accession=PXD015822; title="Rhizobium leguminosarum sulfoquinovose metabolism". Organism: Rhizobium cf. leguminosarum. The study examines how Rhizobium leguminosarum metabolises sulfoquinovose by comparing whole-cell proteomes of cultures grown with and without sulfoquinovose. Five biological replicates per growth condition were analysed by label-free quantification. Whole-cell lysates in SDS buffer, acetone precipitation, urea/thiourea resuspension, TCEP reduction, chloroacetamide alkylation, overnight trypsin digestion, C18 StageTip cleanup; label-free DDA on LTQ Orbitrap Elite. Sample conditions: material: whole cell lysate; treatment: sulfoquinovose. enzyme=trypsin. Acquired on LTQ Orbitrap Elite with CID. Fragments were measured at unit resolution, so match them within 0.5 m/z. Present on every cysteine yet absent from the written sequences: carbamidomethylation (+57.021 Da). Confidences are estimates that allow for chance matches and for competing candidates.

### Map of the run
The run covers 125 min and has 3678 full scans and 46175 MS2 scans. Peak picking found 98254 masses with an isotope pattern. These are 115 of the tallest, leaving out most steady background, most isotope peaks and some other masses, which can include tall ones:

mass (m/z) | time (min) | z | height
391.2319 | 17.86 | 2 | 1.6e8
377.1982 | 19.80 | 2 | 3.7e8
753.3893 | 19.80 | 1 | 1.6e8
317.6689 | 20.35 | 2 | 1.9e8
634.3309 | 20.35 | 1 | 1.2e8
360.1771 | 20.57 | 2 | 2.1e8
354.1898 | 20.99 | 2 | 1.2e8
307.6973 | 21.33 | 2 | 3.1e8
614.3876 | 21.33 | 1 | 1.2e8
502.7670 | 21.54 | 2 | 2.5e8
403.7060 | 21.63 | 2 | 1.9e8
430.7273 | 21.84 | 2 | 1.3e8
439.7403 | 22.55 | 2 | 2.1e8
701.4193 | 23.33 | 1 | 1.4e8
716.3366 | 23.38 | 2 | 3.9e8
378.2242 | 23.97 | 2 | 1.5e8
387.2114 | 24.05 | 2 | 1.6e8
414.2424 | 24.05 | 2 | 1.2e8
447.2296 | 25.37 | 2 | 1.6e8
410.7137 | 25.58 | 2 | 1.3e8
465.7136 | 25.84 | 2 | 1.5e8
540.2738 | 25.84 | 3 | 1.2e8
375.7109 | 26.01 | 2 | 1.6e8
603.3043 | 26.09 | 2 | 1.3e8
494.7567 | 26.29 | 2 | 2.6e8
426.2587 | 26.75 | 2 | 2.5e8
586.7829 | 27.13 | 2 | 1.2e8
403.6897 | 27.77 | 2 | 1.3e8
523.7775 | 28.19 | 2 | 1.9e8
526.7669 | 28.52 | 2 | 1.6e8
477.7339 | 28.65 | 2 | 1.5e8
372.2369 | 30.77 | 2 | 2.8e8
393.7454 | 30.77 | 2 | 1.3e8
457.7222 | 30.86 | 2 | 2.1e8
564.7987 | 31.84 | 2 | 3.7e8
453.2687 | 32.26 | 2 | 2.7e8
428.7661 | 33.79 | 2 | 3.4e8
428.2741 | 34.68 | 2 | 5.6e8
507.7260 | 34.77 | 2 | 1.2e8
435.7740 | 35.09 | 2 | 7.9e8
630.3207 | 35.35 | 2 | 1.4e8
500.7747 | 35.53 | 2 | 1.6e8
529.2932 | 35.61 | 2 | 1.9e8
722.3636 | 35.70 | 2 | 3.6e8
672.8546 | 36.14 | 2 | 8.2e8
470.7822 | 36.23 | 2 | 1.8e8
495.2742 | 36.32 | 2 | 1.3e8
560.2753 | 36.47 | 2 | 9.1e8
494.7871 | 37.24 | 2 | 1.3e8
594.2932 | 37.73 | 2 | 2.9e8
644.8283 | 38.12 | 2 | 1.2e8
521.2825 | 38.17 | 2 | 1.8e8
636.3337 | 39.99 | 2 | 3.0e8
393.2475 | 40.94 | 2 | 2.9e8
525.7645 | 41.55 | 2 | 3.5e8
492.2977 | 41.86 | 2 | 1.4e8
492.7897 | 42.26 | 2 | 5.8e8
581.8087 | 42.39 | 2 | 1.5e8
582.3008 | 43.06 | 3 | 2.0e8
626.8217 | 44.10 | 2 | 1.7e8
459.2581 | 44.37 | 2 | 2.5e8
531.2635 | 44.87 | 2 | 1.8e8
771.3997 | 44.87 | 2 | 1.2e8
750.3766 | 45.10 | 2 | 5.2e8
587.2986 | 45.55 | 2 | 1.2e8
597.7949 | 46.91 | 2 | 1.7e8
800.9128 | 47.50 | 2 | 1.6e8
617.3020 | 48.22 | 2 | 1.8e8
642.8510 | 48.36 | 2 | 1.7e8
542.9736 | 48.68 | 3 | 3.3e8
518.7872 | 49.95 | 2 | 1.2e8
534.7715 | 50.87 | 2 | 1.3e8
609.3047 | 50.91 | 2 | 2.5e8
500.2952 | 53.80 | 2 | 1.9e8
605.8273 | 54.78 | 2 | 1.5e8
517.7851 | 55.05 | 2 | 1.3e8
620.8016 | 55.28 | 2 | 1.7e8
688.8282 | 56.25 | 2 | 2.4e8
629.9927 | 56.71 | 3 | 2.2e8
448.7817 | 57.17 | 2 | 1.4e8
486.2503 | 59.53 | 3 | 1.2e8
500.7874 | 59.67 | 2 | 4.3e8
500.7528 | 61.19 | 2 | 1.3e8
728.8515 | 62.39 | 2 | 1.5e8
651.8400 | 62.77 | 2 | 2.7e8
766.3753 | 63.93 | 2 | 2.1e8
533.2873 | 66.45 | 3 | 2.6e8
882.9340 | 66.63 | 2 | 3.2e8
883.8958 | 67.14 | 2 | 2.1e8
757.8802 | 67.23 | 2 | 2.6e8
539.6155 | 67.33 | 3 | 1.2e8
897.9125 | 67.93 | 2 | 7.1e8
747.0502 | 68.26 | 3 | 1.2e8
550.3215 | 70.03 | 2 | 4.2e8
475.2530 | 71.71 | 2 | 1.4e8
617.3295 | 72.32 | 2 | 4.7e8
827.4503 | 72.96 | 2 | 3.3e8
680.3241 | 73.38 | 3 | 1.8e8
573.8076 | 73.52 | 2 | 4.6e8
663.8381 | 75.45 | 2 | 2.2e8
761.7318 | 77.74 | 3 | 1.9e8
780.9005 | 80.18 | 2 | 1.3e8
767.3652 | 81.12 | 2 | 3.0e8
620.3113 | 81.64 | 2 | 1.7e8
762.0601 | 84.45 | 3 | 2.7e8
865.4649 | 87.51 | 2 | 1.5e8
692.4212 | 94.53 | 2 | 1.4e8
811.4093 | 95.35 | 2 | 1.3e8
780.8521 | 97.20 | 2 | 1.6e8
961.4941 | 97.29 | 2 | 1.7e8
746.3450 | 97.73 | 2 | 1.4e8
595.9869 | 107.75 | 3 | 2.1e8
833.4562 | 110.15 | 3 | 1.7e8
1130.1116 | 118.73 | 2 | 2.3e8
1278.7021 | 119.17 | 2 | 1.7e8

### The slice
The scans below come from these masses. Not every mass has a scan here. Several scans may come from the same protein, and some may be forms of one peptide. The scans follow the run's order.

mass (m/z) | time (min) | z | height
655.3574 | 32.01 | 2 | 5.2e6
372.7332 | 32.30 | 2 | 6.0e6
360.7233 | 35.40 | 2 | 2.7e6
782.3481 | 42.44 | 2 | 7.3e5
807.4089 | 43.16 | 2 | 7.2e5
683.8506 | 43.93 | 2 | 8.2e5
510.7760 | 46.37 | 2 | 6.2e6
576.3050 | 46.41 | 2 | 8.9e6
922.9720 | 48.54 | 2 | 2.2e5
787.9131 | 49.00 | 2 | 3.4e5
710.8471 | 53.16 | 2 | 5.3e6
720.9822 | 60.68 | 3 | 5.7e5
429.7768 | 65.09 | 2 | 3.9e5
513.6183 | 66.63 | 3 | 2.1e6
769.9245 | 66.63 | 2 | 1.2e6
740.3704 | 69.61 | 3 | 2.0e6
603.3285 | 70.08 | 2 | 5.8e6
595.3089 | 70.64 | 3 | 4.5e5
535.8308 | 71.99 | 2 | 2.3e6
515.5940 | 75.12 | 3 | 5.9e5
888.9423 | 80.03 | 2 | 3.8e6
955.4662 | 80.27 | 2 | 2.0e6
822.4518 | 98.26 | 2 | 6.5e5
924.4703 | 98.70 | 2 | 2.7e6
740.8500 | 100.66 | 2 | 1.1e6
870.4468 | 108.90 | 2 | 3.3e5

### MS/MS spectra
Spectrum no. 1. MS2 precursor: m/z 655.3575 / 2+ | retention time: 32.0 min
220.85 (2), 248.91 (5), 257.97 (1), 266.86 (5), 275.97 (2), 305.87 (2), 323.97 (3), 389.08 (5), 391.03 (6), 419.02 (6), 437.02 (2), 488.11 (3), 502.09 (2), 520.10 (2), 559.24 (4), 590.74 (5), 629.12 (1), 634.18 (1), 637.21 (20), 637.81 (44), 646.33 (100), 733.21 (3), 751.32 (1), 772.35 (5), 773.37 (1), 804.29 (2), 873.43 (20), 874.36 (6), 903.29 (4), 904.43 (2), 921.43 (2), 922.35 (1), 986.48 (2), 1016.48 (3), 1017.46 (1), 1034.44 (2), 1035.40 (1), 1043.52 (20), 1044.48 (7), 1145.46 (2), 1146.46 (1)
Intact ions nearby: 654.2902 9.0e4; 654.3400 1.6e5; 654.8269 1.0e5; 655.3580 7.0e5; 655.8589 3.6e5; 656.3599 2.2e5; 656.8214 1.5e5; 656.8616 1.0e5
Fragment assignments: 248.91 (b2-18); 257.97 (y2-18); 266.86 (b2); 275.97 (y2); 305.87 (b3-18); 323.97 (b3); 389.08 (y3); 419.02 (b4-18); 437.02 (b4); 488.11 (y4); 520.10 (b5-18); 559.24 (y5); 590.74 (y11^2); 634.18 (b6-18); 646.33 (precursor-18^2); 733.21 (b7-18); 751.32 (b7); 772.35 (y7); 773.37 (y7+i); 804.29 (b8-18); 873.43 (y8); 874.36 (y8+i); 903.29 (b9-18); 921.43 (b9); 922.35 (b9+i); 1016.48 (b10-18); 1034.44 (b10); 1035.40 (b10+i); 1043.52 (y10); 1044.48 (y10+i); 1145.46 (b11-18)
Putative IDs:
- EHGITNVAVIEK - 99%

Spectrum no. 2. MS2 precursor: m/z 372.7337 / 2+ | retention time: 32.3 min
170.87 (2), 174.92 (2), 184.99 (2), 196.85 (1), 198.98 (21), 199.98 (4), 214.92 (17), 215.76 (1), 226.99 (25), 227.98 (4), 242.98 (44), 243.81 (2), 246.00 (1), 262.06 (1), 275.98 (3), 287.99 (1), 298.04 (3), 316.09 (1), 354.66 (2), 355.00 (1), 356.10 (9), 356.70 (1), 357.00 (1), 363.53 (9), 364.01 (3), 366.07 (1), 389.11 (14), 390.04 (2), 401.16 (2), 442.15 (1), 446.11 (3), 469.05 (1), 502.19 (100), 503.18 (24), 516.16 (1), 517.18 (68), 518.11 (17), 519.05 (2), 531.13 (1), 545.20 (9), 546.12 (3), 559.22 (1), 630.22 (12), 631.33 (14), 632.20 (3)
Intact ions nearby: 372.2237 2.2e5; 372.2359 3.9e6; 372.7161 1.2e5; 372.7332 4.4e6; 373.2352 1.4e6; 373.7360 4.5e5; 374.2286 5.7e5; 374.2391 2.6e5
Fragment assignments: none
Putative IDs: no confident match

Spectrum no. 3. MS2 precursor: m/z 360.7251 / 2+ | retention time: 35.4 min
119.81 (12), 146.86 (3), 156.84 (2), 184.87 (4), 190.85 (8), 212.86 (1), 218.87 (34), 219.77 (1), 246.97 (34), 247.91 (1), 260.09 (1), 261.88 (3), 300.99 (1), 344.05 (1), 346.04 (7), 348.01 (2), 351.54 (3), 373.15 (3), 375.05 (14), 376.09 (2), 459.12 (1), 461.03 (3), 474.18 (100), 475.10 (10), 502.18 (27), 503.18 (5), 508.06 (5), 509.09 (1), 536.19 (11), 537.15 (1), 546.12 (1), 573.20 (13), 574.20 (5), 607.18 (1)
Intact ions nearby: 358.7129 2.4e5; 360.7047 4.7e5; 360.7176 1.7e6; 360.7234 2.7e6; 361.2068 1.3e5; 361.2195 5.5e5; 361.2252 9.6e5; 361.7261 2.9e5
Fragment assignments: none
Putative IDs: unknown

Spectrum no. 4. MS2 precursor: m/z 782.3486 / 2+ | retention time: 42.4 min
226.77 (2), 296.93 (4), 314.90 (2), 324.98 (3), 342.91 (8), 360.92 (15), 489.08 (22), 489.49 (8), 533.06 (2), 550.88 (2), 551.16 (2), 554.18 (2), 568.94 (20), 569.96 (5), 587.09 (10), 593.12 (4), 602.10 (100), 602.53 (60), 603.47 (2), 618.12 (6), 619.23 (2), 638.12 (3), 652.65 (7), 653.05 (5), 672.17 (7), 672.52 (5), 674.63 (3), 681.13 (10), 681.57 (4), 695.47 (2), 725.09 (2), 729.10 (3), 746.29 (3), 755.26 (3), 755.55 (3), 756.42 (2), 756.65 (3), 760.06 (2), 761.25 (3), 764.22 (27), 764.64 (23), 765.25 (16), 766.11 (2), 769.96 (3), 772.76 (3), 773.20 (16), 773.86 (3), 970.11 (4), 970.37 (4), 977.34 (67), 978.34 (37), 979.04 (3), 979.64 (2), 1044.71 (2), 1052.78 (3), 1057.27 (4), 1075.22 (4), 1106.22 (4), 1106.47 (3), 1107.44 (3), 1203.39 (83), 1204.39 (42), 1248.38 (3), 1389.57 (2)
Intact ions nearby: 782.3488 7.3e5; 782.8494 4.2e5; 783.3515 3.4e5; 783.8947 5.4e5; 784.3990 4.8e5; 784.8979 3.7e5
Fragment assignments: 342.91 (b4-18); 360.92 (b4); 489.08 (y4); 489.49 (y8^2); 568.94 (b6-18); 569.96 (b6-18+i); 587.09 (b6); 602.10 (y10^2); 618.12 (y5); 619.23 (y5+i); 652.65 (y11^2); 681.13 (y12^2); 765.25 (y6); 766.11 (y6+i); 773.20 (precursor-18^2); 977.34 (y8); 978.34 (y8+i); 1057.27 (b10-18); 1075.22 (b10); 1106.47 (y9); 1203.39 (y10); 1204.39 (y10+i); 1389.57 (b13)
Putative IDs:
- SDGTPEPDFESQVR - 99%

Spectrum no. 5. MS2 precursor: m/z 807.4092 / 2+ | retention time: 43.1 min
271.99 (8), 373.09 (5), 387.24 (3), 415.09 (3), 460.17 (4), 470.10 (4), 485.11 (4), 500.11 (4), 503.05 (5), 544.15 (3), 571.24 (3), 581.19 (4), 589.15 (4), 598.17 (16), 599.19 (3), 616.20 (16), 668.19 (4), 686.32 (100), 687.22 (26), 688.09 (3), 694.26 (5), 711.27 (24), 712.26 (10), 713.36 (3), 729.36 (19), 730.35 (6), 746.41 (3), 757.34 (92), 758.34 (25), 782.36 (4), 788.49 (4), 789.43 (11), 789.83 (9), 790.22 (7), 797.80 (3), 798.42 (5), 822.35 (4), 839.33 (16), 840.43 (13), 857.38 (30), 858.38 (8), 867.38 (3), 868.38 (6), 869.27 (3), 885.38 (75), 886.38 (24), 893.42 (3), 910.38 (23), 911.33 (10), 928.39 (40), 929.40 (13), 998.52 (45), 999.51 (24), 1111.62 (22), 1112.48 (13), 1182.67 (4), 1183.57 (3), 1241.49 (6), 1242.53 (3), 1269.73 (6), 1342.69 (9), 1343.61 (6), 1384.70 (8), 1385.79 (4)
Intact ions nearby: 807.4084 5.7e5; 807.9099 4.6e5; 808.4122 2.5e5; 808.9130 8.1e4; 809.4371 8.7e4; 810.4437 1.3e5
Fragment assignments: 373.09 (y3); 415.09 (b4-17); 460.17 (y4); 485.11 (b5-18); 503.05 (b5); 571.24 (y5-18); 589.15 (y5); 598.17 (b6-18); 616.20 (b6); 686.32 (y6); 687.22 (y6+i); 711.27 (b7-18); 712.26 (b7-18+i); 729.36 (b7); 730.35 (b7+i); 757.34 (y7); 758.34 (y7+i); 798.42 (precursor-18^2); 839.33 (b8-18); 857.38 (b8); 858.38 (b8+i); 867.38 (y8-18); 868.38 (y8-17); 869.27 (y8-17+i); 885.38 (y8); 886.38 (y8+i); 910.38 (b9-18); 911.33 (b9-18+i); 928.39 (b9); 929.40 (b9+i); 998.52 (y9); 999.51 (y9+i); 1111.62 (y10); 1112.48 (y10+i); 1182.67 (y11); 1183.57 (y11+i); 1241.49 (b12); 1242.53 (b12+i); 1269.73 (y12); 1342.69 (b13); 1343.61 (b13+i); 1384.70 (y13); 1385.79 (y13+i)
Putative IDs:
- TQDSALLQAPESTPR - 99%

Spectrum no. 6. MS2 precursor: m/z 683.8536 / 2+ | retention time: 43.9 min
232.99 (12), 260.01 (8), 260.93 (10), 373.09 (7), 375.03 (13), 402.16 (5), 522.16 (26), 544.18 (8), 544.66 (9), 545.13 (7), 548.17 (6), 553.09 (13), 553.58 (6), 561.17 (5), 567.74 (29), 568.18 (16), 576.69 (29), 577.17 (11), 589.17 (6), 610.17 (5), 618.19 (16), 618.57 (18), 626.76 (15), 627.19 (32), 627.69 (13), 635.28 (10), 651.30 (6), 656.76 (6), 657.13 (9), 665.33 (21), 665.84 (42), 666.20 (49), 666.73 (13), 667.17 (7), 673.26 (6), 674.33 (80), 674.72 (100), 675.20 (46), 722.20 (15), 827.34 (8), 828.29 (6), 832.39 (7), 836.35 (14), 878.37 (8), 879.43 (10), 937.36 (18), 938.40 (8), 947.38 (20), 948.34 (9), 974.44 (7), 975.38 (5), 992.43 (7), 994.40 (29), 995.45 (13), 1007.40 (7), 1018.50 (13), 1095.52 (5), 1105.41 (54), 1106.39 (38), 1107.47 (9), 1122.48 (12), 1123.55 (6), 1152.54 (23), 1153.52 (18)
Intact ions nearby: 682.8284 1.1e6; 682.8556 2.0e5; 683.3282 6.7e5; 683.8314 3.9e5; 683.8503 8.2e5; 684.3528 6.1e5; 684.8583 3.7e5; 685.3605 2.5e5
Fragment assignments: 373.09 (b4); 375.03 (y3); 402.16 (a5); 522.16 (y4); 548.17 (y10^2); 576.69 (y11^2); 618.19 (y5-17 or y12-18^2); 627.19 (y12^2 or b7-18); 635.28 (y5); 674.72 (precursor-18^2); 722.20 (y6); 827.34 (b9-18); 836.35 (y7); 937.36 (y8); 938.40 (y8+i); 974.44 (b10-18); 992.43 (b10); 994.40 (y9); 995.45 (y9+i); 1095.52 (y10); 1152.54 (y11); 1153.52 (y11+i)
Putative IDs:
- ITGTGTNSLFAER - 99%

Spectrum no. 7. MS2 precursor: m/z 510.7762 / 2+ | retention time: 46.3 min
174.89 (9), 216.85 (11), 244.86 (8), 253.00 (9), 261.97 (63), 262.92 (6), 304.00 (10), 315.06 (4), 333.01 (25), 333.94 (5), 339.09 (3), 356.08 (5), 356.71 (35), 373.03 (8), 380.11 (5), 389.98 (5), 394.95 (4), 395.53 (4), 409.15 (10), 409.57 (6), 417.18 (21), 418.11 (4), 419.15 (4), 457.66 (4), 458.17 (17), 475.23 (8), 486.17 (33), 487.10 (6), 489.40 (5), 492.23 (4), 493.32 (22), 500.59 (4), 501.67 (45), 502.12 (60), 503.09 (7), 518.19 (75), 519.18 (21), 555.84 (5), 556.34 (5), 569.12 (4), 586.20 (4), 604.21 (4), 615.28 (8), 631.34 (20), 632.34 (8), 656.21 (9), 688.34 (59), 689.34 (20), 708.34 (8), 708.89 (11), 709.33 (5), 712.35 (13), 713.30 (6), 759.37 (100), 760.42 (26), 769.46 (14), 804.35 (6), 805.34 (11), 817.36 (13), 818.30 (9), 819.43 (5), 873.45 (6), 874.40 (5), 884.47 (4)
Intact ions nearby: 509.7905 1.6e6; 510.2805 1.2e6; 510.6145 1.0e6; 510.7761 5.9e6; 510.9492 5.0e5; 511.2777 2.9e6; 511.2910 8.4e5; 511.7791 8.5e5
Fragment assignments: 174.89 (y1); 261.97 (b2); 304.00 (y2); 315.06 (b3-18); 333.01 (b3); 373.03 (b4-17); 380.11 (y7^2); 389.98 (b4); 417.18 (y3); 418.11 (y3+i); 475.23 (a5); 486.17 (b5-17); 487.10 (b5-17+i); 502.12 (precursor-18^2); 518.19 (y4); 519.18 (y4+i); 586.20 (b6-18); 604.21 (b6); 631.34 (y5); 632.34 (y5+i); 688.34 (y6); 689.34 (y6+i); 759.37 (y7); 760.42 (y7+i); 873.45 (y8); 874.40 (y8+i)
Putative IDs:
- FNAGLTLER - 99%

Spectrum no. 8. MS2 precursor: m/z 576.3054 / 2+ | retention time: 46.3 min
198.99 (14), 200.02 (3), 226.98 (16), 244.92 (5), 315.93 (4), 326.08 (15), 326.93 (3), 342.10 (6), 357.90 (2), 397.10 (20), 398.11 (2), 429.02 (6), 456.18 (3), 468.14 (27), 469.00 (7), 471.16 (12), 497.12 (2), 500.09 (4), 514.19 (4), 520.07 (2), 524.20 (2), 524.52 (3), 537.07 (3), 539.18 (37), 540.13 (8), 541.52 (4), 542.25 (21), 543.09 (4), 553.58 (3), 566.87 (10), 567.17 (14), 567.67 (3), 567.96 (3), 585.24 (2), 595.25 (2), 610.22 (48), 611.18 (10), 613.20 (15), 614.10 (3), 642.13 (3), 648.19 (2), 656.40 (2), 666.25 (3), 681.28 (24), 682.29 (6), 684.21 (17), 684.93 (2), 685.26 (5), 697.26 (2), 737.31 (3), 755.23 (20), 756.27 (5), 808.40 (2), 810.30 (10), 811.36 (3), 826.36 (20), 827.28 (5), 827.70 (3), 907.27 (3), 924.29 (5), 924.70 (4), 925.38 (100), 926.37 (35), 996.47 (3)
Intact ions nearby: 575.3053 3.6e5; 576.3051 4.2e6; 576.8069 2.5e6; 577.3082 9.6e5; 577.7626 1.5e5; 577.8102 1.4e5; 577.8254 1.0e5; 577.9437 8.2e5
Fragment assignments: 198.99 (a2); 226.98 (y2 or b2); 326.08 (y3); 342.10 (b3); 397.10 (y4); 398.11 (y4+i); 468.14 (y5); 469.00 (y5+i); 471.16 (b4); 514.19 (a5); 524.20 (b5-18); 539.18 (y6); 540.13 (y6+i); 542.25 (b5); 543.09 (b5+i); 567.17 (precursor-18^2); 585.24 (a6); 595.25 (b6-18); 610.22 (y7); 611.18 (y7+i); 613.20 (b6); 614.10 (b6+i); 666.25 (b7-18); 681.28 (y8); 682.29 (y8+i); 684.21 (b7); 737.31 (b8-18); 755.23 (b8); 756.27 (b8+i); 808.40 (b9-18); 810.30 (y9); 811.36 (y9+i); 826.36 (b9); 827.28 (b9+i); 907.27 (y10-18); 925.38 (y10); 926.37 (y10+i); 996.47 (b11)
Putative IDs:
- LIDEAAAAAVAH - 99%

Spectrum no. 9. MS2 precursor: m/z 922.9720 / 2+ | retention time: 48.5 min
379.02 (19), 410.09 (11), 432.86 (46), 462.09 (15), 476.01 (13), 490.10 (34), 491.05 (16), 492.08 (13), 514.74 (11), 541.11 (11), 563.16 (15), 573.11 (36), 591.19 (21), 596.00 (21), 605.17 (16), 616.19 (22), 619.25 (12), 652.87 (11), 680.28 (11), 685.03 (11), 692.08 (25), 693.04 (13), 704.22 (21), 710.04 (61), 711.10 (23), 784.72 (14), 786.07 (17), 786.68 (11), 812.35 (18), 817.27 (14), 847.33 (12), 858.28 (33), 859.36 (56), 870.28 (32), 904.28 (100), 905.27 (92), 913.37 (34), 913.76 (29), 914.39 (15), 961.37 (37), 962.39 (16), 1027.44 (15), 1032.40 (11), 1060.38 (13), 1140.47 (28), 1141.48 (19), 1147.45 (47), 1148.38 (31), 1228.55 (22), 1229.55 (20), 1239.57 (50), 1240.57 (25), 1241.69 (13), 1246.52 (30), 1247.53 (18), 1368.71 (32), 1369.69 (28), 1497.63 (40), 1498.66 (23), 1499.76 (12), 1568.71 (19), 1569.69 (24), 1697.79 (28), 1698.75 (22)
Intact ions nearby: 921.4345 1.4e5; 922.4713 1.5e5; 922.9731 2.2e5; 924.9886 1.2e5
Fragment assignments: 476.01 (y4); 605.17 (y5); 616.19 (b6); 704.22 (y6); 786.07 (y14^2); 812.35 (b8); 817.27 (y7); 913.37 (precursor-18^2); 1027.44 (b10); 1032.40 (y9); 1140.47 (b11); 1141.48 (b11+i); 1228.55 (y11); 1229.55 (y11+i); 1239.57 (b12); 1240.57 (b12+i); 1368.71 (b13); 1369.69 (b13+i); 1497.63 (b14); 1498.66 (b14+i); 1568.71 (b15); 1697.79 (b16); 1698.75 (b16+i)
Putative IDs:
- GSEVSRPVSQIVEEAEK via the M+1 peak - 99%

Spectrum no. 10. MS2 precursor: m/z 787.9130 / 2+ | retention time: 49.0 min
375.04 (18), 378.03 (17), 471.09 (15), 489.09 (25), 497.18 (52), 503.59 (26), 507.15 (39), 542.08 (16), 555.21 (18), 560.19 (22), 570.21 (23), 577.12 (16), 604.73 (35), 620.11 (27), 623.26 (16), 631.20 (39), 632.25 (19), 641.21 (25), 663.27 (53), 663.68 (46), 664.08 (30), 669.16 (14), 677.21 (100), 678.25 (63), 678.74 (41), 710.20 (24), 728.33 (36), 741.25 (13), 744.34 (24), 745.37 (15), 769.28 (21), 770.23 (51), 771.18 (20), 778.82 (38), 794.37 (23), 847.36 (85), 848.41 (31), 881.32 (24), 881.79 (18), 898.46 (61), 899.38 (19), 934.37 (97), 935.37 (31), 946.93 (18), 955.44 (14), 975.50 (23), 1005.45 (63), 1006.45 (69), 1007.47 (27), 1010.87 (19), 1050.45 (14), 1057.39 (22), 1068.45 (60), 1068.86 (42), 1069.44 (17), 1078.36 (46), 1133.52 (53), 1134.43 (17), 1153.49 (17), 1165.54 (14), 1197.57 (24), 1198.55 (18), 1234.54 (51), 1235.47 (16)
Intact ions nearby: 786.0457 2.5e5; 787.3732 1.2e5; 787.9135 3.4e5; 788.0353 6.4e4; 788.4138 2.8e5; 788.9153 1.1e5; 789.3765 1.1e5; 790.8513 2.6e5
Fragment assignments: 378.03 (y3); 507.15 (y4); 570.21 (b7); 620.11 (y5); 623.26 (b8-18); 641.21 (b8); 677.21 (y6); 728.33 (b9); 778.82 (precursor-18^2); 847.36 (y8); 848.41 (y8+i); 898.46 (b11); 899.38 (b11+i); 934.37 (y9); 935.37 (y9+i); 955.44 (b12); 1005.45 (y10); 1050.45 (b13-18); 1068.45 (b13); 1133.52 (y12); 1134.43 (y12+i); 1197.57 (b14); 1198.55 (b14+i); 1234.54 (y13); 1235.47 (y13+i)
Putative IDs:
- VAAVTGAASGIGLECAK - 99%

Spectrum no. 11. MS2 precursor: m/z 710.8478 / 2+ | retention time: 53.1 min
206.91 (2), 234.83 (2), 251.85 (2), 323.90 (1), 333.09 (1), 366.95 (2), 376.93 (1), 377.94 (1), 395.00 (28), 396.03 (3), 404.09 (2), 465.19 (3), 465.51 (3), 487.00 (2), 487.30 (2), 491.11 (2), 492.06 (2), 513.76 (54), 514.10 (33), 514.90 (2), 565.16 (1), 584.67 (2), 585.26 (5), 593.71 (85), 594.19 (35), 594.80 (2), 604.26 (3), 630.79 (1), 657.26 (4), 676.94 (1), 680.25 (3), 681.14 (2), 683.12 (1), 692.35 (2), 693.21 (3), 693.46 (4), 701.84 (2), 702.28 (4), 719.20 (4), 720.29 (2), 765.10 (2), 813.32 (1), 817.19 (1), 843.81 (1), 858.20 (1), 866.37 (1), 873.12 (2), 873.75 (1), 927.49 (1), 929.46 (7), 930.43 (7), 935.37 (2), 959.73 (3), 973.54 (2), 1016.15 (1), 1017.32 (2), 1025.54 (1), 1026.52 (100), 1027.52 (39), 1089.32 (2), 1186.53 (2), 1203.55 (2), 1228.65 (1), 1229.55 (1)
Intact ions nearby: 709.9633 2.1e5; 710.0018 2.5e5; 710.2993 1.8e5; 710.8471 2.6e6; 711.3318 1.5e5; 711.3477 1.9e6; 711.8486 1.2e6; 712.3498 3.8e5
Fragment assignments: 206.91 (a2); 366.95 (a3); 395.00 (b3); 396.03 (b3+i); 465.19 (y9^2); 491.11 (y5); 513.76 (y10^2); 593.71 (y11^2); 604.26 (y6); 719.20 (y7); 720.29 (y7+i); 929.46 (y9); 1017.32 (b9); 1026.52 (y10); 1027.52 (y10+i)
Putative IDs:
- AYCPPLDISASAR - 99%

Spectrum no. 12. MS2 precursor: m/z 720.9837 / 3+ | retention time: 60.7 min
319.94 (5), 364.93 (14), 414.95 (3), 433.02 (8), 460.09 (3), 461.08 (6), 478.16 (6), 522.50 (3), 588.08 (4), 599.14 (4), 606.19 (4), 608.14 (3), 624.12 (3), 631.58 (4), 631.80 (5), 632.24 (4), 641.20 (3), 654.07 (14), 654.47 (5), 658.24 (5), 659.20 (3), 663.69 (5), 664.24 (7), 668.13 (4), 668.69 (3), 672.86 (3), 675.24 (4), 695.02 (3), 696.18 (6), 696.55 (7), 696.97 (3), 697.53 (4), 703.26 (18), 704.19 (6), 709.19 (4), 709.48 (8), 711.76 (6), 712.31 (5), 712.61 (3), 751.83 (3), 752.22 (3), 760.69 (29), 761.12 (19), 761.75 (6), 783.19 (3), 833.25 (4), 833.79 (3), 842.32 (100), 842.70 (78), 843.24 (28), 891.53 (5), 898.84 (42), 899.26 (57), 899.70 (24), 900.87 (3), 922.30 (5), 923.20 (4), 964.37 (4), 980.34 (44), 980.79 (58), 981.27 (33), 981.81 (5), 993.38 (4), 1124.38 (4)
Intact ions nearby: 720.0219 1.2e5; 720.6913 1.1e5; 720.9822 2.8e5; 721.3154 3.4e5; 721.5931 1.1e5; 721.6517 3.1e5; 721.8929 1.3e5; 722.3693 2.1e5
Fragment assignments: 364.93 (b3 or y3); 460.09 (b4-18); 478.16 (b4); 631.80 (y10^2); 641.20 (b5); 654.07 (y15^3); 696.18 (y11^2); 760.69 (y12^2); 842.32 (y13^2); 898.84 (y14^2 or b14^2); 980.79 (y15^2)
Putative IDs:
- SNYLYEESMHIYEHSMK - 99%

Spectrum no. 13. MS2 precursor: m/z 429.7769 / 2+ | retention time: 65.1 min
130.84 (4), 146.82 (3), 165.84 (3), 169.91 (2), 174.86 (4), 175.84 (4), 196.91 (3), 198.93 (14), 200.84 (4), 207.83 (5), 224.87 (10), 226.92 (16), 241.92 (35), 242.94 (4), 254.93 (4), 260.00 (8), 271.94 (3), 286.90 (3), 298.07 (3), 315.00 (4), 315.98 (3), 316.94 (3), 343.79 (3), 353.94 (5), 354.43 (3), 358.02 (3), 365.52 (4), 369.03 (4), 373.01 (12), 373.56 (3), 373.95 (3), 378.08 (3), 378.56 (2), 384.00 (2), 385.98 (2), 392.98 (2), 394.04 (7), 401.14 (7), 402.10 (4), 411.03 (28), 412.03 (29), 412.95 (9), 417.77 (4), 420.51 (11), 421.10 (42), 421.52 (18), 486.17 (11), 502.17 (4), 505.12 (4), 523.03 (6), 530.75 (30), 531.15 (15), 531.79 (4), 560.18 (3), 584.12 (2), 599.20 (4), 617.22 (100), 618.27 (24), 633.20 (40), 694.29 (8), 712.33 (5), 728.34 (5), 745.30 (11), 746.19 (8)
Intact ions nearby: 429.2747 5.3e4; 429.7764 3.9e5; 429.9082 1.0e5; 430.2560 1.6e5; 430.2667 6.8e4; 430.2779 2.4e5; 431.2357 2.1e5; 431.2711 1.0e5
Fragment assignments: 224.87 (b2-17); 241.92 (b2); 260.00 (y2); 373.01 (b3); 421.10 (precursor-18^2); 486.17 (y4); 599.20 (b5); 617.22 (y5); 618.27 (y5+i); 694.29 (b6-18); 712.33 (b6); 745.30 (y6)
Putative IDs:
- LQMLLLK - 99%

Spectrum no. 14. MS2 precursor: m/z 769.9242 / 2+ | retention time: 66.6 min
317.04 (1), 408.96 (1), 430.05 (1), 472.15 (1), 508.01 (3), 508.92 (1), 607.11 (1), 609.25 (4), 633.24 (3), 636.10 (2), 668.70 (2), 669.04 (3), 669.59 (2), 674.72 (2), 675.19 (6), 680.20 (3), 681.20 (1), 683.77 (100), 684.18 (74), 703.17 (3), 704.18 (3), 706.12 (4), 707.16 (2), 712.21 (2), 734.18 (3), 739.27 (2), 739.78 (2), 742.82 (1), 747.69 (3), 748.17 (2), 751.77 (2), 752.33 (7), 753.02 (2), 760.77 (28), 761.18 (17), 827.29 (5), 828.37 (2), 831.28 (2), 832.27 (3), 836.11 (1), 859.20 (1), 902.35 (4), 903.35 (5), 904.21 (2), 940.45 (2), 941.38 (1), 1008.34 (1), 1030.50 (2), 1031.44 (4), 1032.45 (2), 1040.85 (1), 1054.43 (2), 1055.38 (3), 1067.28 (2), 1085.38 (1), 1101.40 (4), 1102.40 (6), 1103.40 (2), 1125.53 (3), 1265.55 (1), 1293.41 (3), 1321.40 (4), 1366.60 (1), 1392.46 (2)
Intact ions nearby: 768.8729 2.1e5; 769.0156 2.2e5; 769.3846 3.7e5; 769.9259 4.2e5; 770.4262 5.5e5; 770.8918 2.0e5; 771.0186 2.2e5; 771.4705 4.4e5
Fragment assignments: 609.25 (y5); 680.20 (y6); 681.20 (y6+i); 683.77 (y13^2); 712.21 (b8); 734.18 (y14^2); 760.77 (precursor-18^2); 827.29 (y7); 828.37 (y7+i); 831.28 (a9); 902.35 (a10); 1054.43 (y9); 1067.28 (b11); 1125.53 (y10); 1293.41 (b13)
Putative IDs:
- ATPGSANLFAHLIAR - 99%

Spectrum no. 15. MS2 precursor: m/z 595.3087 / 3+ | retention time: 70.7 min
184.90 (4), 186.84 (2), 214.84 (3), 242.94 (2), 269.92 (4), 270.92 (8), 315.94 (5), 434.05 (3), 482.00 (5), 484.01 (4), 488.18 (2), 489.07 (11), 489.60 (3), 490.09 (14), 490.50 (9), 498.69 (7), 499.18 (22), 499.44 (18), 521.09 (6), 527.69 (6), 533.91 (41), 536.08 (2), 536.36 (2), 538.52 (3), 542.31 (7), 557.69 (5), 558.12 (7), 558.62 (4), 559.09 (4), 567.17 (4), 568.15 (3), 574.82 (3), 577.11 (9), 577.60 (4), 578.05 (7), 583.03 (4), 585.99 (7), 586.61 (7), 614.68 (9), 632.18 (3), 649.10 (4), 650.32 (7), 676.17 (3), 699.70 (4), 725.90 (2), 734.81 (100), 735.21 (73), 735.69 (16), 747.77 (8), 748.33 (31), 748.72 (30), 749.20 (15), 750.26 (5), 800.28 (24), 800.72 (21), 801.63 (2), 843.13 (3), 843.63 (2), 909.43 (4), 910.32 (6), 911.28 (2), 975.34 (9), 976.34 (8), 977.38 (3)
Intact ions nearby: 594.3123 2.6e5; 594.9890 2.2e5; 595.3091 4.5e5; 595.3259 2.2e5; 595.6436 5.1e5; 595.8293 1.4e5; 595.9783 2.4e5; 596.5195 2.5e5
Fragment assignments: 490.50 (y13^3); 521.09 (y5); 533.91 (y14^3); 734.81 (y13^2); 747.77 (b14^2); 748.33 (y7); 800.28 (y14^2)
Putative IDs:
- ALMPYLHLPVQSGSDR - 90%

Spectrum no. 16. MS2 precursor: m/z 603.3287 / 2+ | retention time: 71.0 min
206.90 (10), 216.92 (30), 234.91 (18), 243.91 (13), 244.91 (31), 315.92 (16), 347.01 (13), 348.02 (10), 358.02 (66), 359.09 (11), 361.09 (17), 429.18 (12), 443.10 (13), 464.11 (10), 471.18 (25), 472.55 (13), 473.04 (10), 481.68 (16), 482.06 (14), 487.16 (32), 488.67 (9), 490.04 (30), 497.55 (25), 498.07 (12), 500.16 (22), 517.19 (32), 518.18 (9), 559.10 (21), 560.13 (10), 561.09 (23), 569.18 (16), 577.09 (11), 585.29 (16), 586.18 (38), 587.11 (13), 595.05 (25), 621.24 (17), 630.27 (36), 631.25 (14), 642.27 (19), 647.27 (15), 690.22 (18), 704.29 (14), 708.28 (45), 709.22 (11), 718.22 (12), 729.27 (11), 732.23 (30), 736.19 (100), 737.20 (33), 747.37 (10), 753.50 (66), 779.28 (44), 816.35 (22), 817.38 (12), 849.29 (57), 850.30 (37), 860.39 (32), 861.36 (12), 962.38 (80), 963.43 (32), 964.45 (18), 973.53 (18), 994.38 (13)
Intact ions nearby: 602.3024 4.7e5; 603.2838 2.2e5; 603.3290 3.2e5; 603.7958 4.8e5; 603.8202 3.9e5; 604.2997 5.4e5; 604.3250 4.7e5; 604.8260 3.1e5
Fragment assignments: none
Putative IDs: no peptide assigned

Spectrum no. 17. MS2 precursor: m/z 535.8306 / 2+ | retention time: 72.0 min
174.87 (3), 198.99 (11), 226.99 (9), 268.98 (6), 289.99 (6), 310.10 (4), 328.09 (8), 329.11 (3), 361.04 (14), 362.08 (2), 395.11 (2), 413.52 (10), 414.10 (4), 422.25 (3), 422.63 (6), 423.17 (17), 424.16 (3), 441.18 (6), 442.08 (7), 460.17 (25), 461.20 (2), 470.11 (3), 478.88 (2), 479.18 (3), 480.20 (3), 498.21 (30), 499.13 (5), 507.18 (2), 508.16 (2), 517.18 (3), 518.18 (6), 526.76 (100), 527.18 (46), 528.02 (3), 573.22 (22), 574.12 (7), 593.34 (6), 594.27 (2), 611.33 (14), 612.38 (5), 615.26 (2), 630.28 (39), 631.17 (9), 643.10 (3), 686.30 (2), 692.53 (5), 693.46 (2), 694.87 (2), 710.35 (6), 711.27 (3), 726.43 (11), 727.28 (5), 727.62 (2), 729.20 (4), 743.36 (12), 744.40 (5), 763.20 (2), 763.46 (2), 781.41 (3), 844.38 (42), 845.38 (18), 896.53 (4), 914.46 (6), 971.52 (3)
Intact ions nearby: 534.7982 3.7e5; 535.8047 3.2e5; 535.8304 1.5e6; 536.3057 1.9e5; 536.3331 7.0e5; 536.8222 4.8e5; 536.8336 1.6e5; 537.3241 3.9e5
Fragment assignments: 198.99 (a2); 226.99 (b2); 289.99 (y2); 310.10 (b3-18); 328.09 (b3); 361.04 (y3); 362.08 (y3+i); 422.63 (y8^2); 423.17 (b4-18); 424.16 (b4-18+i); 441.18 (b4); 460.17 (y4); 461.20 (y4+i); 479.18 (y9^2); 480.20 (b5-18); 498.21 (b5); 499.13 (b5+i); 526.76 (precursor-18^2); 573.22 (y5); 574.12 (y5+i); 593.34 (b6-18); 594.27 (b6-18+i); 611.33 (b6); 612.38 (b6+i); 630.28 (y6); 631.17 (y6+i); 710.35 (b7); 711.27 (b7+i); 743.36 (y7); 744.40 (y7+i); 763.46 (b8-18); 781.41 (b8); 844.38 (y8); 845.38 (y8+i); 896.53 (b9)
Putative IDs:
- LLTLGLVADR - 99%

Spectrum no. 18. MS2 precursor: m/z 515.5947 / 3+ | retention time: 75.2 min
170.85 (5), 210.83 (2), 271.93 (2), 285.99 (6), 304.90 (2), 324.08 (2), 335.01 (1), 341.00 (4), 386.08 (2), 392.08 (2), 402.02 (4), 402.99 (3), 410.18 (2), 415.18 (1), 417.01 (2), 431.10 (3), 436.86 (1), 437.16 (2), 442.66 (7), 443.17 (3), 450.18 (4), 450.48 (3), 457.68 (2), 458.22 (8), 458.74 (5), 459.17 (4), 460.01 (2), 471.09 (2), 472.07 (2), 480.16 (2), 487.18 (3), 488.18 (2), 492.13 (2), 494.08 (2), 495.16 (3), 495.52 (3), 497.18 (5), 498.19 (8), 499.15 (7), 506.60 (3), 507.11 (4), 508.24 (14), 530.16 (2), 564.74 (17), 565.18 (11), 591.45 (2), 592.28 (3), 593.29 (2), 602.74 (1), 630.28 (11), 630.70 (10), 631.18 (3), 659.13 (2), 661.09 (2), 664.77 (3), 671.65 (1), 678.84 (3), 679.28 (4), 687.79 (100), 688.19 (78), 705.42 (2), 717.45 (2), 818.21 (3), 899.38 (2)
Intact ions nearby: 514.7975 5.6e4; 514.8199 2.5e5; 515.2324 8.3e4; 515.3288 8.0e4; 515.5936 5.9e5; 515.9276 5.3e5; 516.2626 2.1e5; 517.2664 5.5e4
Fragment assignments: 285.99 (b3); 442.66 (y7^2); 508.24 (y8^2); 564.74 (y9^2); 630.28 (y10^2); 687.79 (y11^2)
Putative IDs:
- AVDMLMTNFHLPR - 99%

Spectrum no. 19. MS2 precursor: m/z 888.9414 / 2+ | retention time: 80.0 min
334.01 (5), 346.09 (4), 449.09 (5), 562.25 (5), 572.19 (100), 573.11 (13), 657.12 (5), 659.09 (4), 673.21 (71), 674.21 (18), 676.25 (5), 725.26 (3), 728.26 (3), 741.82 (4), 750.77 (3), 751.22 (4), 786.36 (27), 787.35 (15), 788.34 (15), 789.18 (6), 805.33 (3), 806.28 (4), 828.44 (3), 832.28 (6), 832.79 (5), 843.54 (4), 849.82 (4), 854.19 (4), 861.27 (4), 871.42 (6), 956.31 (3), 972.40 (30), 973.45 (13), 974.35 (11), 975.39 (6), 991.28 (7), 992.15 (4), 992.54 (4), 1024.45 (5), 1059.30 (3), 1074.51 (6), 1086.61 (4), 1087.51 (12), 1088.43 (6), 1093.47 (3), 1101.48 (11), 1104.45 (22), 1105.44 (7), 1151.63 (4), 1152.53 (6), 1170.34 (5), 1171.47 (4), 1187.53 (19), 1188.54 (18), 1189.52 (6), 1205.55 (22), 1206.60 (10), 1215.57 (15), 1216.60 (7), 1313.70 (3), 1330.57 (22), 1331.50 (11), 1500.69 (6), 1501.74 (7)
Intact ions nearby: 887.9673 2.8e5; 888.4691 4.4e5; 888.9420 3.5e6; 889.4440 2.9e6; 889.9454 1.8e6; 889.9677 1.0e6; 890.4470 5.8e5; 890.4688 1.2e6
Fragment assignments: 334.01 (b3); 346.09 (y3); 562.25 (b5); 572.19 (y5); 573.11 (y5+i); 673.21 (y6); 674.21 (y6+i); 676.25 (b6); 750.77 (y13^2); 786.36 (y7); 787.35 (y7+i); 805.33 (b7); 832.28 (y14^2); 972.40 (y8); 973.45 (y8+i); 991.28 (b8); 992.15 (b8+i); 1087.51 (b9-17); 1088.43 (b9-17+i); 1101.48 (y9); 1104.45 (b9); 1105.44 (b9+i); 1187.53 (b10-18); 1188.54 (b10-18+i); 1205.55 (b10); 1206.60 (b10+i); 1215.57 (y10); 1216.60 (y10+i); 1330.57 (y11); 1331.50 (y11+i); 1500.69 (y13)
Putative IDs:
- LYGIDNEWLTPEQAK - 99%

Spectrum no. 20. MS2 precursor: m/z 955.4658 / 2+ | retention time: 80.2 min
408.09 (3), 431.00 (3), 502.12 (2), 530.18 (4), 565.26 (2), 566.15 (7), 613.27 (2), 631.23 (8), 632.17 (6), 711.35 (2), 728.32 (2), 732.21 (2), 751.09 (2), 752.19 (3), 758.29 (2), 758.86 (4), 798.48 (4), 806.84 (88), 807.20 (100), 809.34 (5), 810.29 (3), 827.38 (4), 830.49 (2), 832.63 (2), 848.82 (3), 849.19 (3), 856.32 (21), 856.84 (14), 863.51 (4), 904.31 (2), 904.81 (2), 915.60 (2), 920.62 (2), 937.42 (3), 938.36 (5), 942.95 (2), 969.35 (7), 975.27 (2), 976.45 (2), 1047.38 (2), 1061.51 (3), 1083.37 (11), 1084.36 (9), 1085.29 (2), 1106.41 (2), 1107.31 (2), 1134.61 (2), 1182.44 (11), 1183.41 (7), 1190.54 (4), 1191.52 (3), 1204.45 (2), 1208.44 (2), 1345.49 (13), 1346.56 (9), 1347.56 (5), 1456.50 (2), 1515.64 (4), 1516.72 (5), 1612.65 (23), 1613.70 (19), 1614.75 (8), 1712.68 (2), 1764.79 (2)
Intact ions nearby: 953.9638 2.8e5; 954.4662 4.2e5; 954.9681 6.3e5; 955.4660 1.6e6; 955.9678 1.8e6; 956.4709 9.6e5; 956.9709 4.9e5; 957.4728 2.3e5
Fragment assignments: 408.09 (y4); 565.26 (b6); 566.15 (y6); 728.32 (b7); 752.19 (y7); 758.29 (y14^2); 807.20 (y15^2); 827.38 (b8); 856.32 (y16^2); 904.81 (y17^2); 969.35 (y9); 1083.37 (y10); 1084.36 (y10+i); 1182.44 (y11); 1183.41 (y11+i); 1345.49 (y12); 1346.56 (y12+i); 1515.64 (y14); 1612.65 (y15); 1613.70 (y15+i)
Putative IDs:
- TPVPGLYVNCGWGTGGFK - 99%

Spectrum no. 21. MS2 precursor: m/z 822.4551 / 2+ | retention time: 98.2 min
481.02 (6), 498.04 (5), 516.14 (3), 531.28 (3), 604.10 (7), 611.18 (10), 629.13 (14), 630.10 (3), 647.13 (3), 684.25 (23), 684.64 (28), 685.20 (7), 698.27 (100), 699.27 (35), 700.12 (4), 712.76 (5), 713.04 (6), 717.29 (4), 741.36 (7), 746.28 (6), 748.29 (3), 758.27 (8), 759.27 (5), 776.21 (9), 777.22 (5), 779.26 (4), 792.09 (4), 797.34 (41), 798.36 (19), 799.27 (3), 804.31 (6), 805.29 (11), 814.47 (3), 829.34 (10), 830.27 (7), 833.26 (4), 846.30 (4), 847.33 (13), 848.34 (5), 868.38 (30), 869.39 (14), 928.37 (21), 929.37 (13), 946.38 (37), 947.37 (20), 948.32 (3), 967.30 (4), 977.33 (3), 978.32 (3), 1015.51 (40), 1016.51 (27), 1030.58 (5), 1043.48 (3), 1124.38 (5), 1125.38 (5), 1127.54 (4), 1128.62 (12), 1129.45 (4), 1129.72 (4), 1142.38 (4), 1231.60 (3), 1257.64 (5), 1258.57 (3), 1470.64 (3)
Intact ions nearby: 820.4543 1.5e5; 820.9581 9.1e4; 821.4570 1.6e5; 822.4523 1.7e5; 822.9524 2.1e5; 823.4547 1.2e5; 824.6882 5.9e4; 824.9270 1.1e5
Fragment assignments: 498.04 (b5-18); 516.14 (b5); 611.18 (b6-18); 629.13 (b6); 630.10 (b6+i); 698.27 (y6); 699.27 (y6+i); 748.29 (a7); 758.27 (b7-18); 759.27 (b7-18+i); 776.21 (b7); 777.22 (b7+i); 797.34 (y7); 798.36 (y7+i); 829.34 (b8-18); 847.33 (b8); 848.34 (b8+i); 868.38 (y8); 869.39 (y8+i); 928.37 (b9-18); 929.37 (b9-18+i); 946.38 (b9); 947.37 (b9+i); 1015.51 (y9); 1016.51 (y9+i); 1043.48 (b10); 1124.38 (b11-18); 1128.62 (y10); 1129.45 (y10+i); 1142.38 (b11); 1257.64 (y11); 1258.57 (y11+i)
Putative IDs:
- SLGEEIFAVPVEVVR - 99%

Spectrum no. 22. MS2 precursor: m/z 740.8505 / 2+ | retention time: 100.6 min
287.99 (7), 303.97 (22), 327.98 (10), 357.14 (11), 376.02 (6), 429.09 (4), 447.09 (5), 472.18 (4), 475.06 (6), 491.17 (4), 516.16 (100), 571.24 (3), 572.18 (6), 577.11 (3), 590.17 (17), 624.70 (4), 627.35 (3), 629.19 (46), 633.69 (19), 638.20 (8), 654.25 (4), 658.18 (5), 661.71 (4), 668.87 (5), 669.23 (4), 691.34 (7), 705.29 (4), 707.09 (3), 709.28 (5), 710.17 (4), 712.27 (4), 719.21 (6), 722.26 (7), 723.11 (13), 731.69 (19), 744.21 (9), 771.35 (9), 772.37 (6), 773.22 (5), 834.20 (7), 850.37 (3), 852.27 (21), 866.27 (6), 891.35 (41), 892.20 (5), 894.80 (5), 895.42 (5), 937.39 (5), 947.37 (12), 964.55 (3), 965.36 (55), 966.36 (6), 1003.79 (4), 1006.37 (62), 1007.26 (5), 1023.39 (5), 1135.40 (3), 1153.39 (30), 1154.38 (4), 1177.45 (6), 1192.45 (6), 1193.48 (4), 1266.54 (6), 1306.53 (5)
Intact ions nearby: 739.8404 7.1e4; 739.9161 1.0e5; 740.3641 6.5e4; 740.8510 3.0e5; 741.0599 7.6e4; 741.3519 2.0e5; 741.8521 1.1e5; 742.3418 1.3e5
Fragment assignments: 303.97 (y2); 327.98 (b3); 447.09 (a4); 475.06 (b4); 516.16 (y4); 572.18 (b5-18); 577.11 (y9^2); 590.17 (b5); 629.19 (y5); 633.69 (y10^2); 691.34 (y11^2); 709.28 (a6); 719.21 (b6-18); 731.69 (precursor-18^2); 744.21 (y6); 834.20 (b7-18); 852.27 (b7); 891.35 (y7); 892.20 (y7+i); 937.39 (a8); 947.37 (b8-18); 965.36 (b8); 966.36 (b8+i); 1006.37 (y8); 1007.26 (y8+i); 1135.40 (y9-18); 1153.39 (y9); 1154.38 (y9+i); 1177.45 (b10); 1266.54 (y10); 1306.53 (b11)
Putative IDs:
- VDLFDFDLPDER - 99%

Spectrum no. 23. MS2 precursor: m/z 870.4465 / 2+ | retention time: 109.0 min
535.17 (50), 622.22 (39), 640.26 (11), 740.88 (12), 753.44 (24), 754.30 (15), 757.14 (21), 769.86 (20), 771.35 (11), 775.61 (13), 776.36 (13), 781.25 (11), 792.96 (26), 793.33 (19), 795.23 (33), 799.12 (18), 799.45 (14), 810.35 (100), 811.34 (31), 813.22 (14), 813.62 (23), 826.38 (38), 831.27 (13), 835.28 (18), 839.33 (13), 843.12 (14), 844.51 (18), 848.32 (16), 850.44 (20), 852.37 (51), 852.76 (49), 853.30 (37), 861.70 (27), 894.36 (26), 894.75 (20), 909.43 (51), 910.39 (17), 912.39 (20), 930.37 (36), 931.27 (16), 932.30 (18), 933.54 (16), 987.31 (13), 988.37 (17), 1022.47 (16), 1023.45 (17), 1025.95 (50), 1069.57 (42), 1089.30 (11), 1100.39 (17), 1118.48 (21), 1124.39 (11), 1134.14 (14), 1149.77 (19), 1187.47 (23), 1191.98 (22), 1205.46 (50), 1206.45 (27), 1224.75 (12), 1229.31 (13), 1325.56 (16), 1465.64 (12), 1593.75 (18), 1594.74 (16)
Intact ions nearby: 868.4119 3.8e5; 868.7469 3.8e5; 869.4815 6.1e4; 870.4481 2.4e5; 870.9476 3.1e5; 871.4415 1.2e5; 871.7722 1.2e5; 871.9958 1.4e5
Fragment assignments: 535.17 (y4); 622.22 (y5); 753.44 (y6); 754.30 (y6+i); 793.33 (y7-17); 810.35 (y7); 811.34 (y7+i); 813.22 (b8-18 or y15^2); 831.27 (b8); 909.43 (y8); 910.39 (y8+i); 912.39 (b9-18); 930.37 (b9); 931.27 (b9+i); 987.31 (b10); 1022.47 (y9); 1100.39 (b11-18); 1118.48 (b11); 1187.47 (b12-18); 1205.46 (b12); 1206.45 (b12+i); 1325.56 (y12); 1465.64 (b14); 1593.75 (b15); 1594.74 (b15+i)
Putative IDs:
- DDALTTTLVGMSFLQK - 99%

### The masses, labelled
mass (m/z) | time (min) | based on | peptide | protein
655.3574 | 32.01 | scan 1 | EHGITNVAVIEK | Sarcosine oxidase subunit beta (A0A7K3VJ48)
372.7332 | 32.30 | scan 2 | no label | -
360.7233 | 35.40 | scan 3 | no label | -
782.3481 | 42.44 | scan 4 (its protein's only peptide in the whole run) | SDGTPEPDFESQVR | RidA family protein (A0A154IJX8) (rests on one peptide)
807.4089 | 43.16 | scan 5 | TQDSALLQAPESTPR | miaB
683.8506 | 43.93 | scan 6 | ITGTGTNSLFAER | miaB
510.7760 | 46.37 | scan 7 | FNAGLTLER | Sarcosine oxidase subunit beta (A0A7K3VJ48)
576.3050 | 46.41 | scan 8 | LIDEAAAAAVAH | Sarcosine oxidase subunit beta (A0A7K3VJ48)
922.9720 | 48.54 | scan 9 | GSEVSRPVSQIVEEAEK via the M+1 peak | miaB
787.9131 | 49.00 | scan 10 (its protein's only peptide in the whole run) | VAAVTGAASGIGLECAK | Glucose dehydrogenase (A0A154IR20) (rests on one peptide)
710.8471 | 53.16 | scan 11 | AYCPPLDISASAR | Sarcosine oxidase subunit beta (A0A7K3VJ48)
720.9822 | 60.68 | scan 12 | SNYLYEESMHIYEHSMK | Sarcosine oxidase subunit beta (A0A7K3VJ48)
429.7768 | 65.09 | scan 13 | LQMLLLK | miaB
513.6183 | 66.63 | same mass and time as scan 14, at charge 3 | ATPGSANLFAHLIAR | Sarcosine oxidase subunit beta (A0A7K3VJ48)
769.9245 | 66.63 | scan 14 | ATPGSANLFAHLIAR | Sarcosine oxidase subunit beta (A0A7K3VJ48)
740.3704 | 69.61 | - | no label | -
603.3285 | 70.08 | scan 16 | no label | -
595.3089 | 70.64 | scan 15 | ALMPYLHLPVQSGSDR | miaB
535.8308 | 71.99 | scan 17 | LLTLGLVADR | CheW-like domain family protein (A0A2K9Z7U5)
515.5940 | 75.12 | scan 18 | AVDMLMTNFHLPR | queA
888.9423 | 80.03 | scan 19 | LYGIDNEWLTPEQAK | Sarcosine oxidase subunit beta (A0A7K3VJ48)
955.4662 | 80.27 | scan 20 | TPVPGLYVNCGWGTGGFK | Sarcosine oxidase subunit beta (A0A7K3VJ48)
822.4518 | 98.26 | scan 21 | SLGEEIFAVPVEVVR | CheW-like domain family protein (A0A2K9Z7U5)
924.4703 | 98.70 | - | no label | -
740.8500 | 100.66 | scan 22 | VDLFDFDLPDER | queA
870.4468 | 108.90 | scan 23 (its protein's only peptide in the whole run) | DDALTTTLVGMSFLQK | Clan AA aspartic protease, TIGR02281 family protein (A0A2Z4YKF0) (rests on one peptide)

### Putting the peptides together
- Scans 1, 7, 8, 11, 12, 14, 19 and 20: 8 peptides of Sarcosine oxidase subunit beta (GR257_17310, A0A7K3VJ48, Rhizobium leguminosarum). These scans cover residues 54-65, 82-98, 140-167, 354-386, 392-400 and 406-417 of its 417 residues.
- Scans 5, 6, 9, 13 and 15: 5 peptides of tRNA-2-methylthio-N(6)-dimethylallyladenosine synthase (miaB, A0A1S9GXL9, Rhizobium laguerreae). These scans cover residues 2-16, 197-213, 283-298, 391-397 and 452-464 of its 469 residues.
- Scans 17 and 21: 2 peptides of CheW-like domain family protein (CUJ84_Chr004002, A0A2K9Z7U5, Rhizobium leguminosarum). These scans cover residues 16-30 and 92-101 of its 160 residues.
- Scans 18 and 22: 2 peptides of S-adenosylmethionine:tRNA ribosyltransferase-isomerase (queA, B5ZPR8, Rhizobium leguminosarum). These scans cover residues 3-14 and 323-335 of its 379 residues.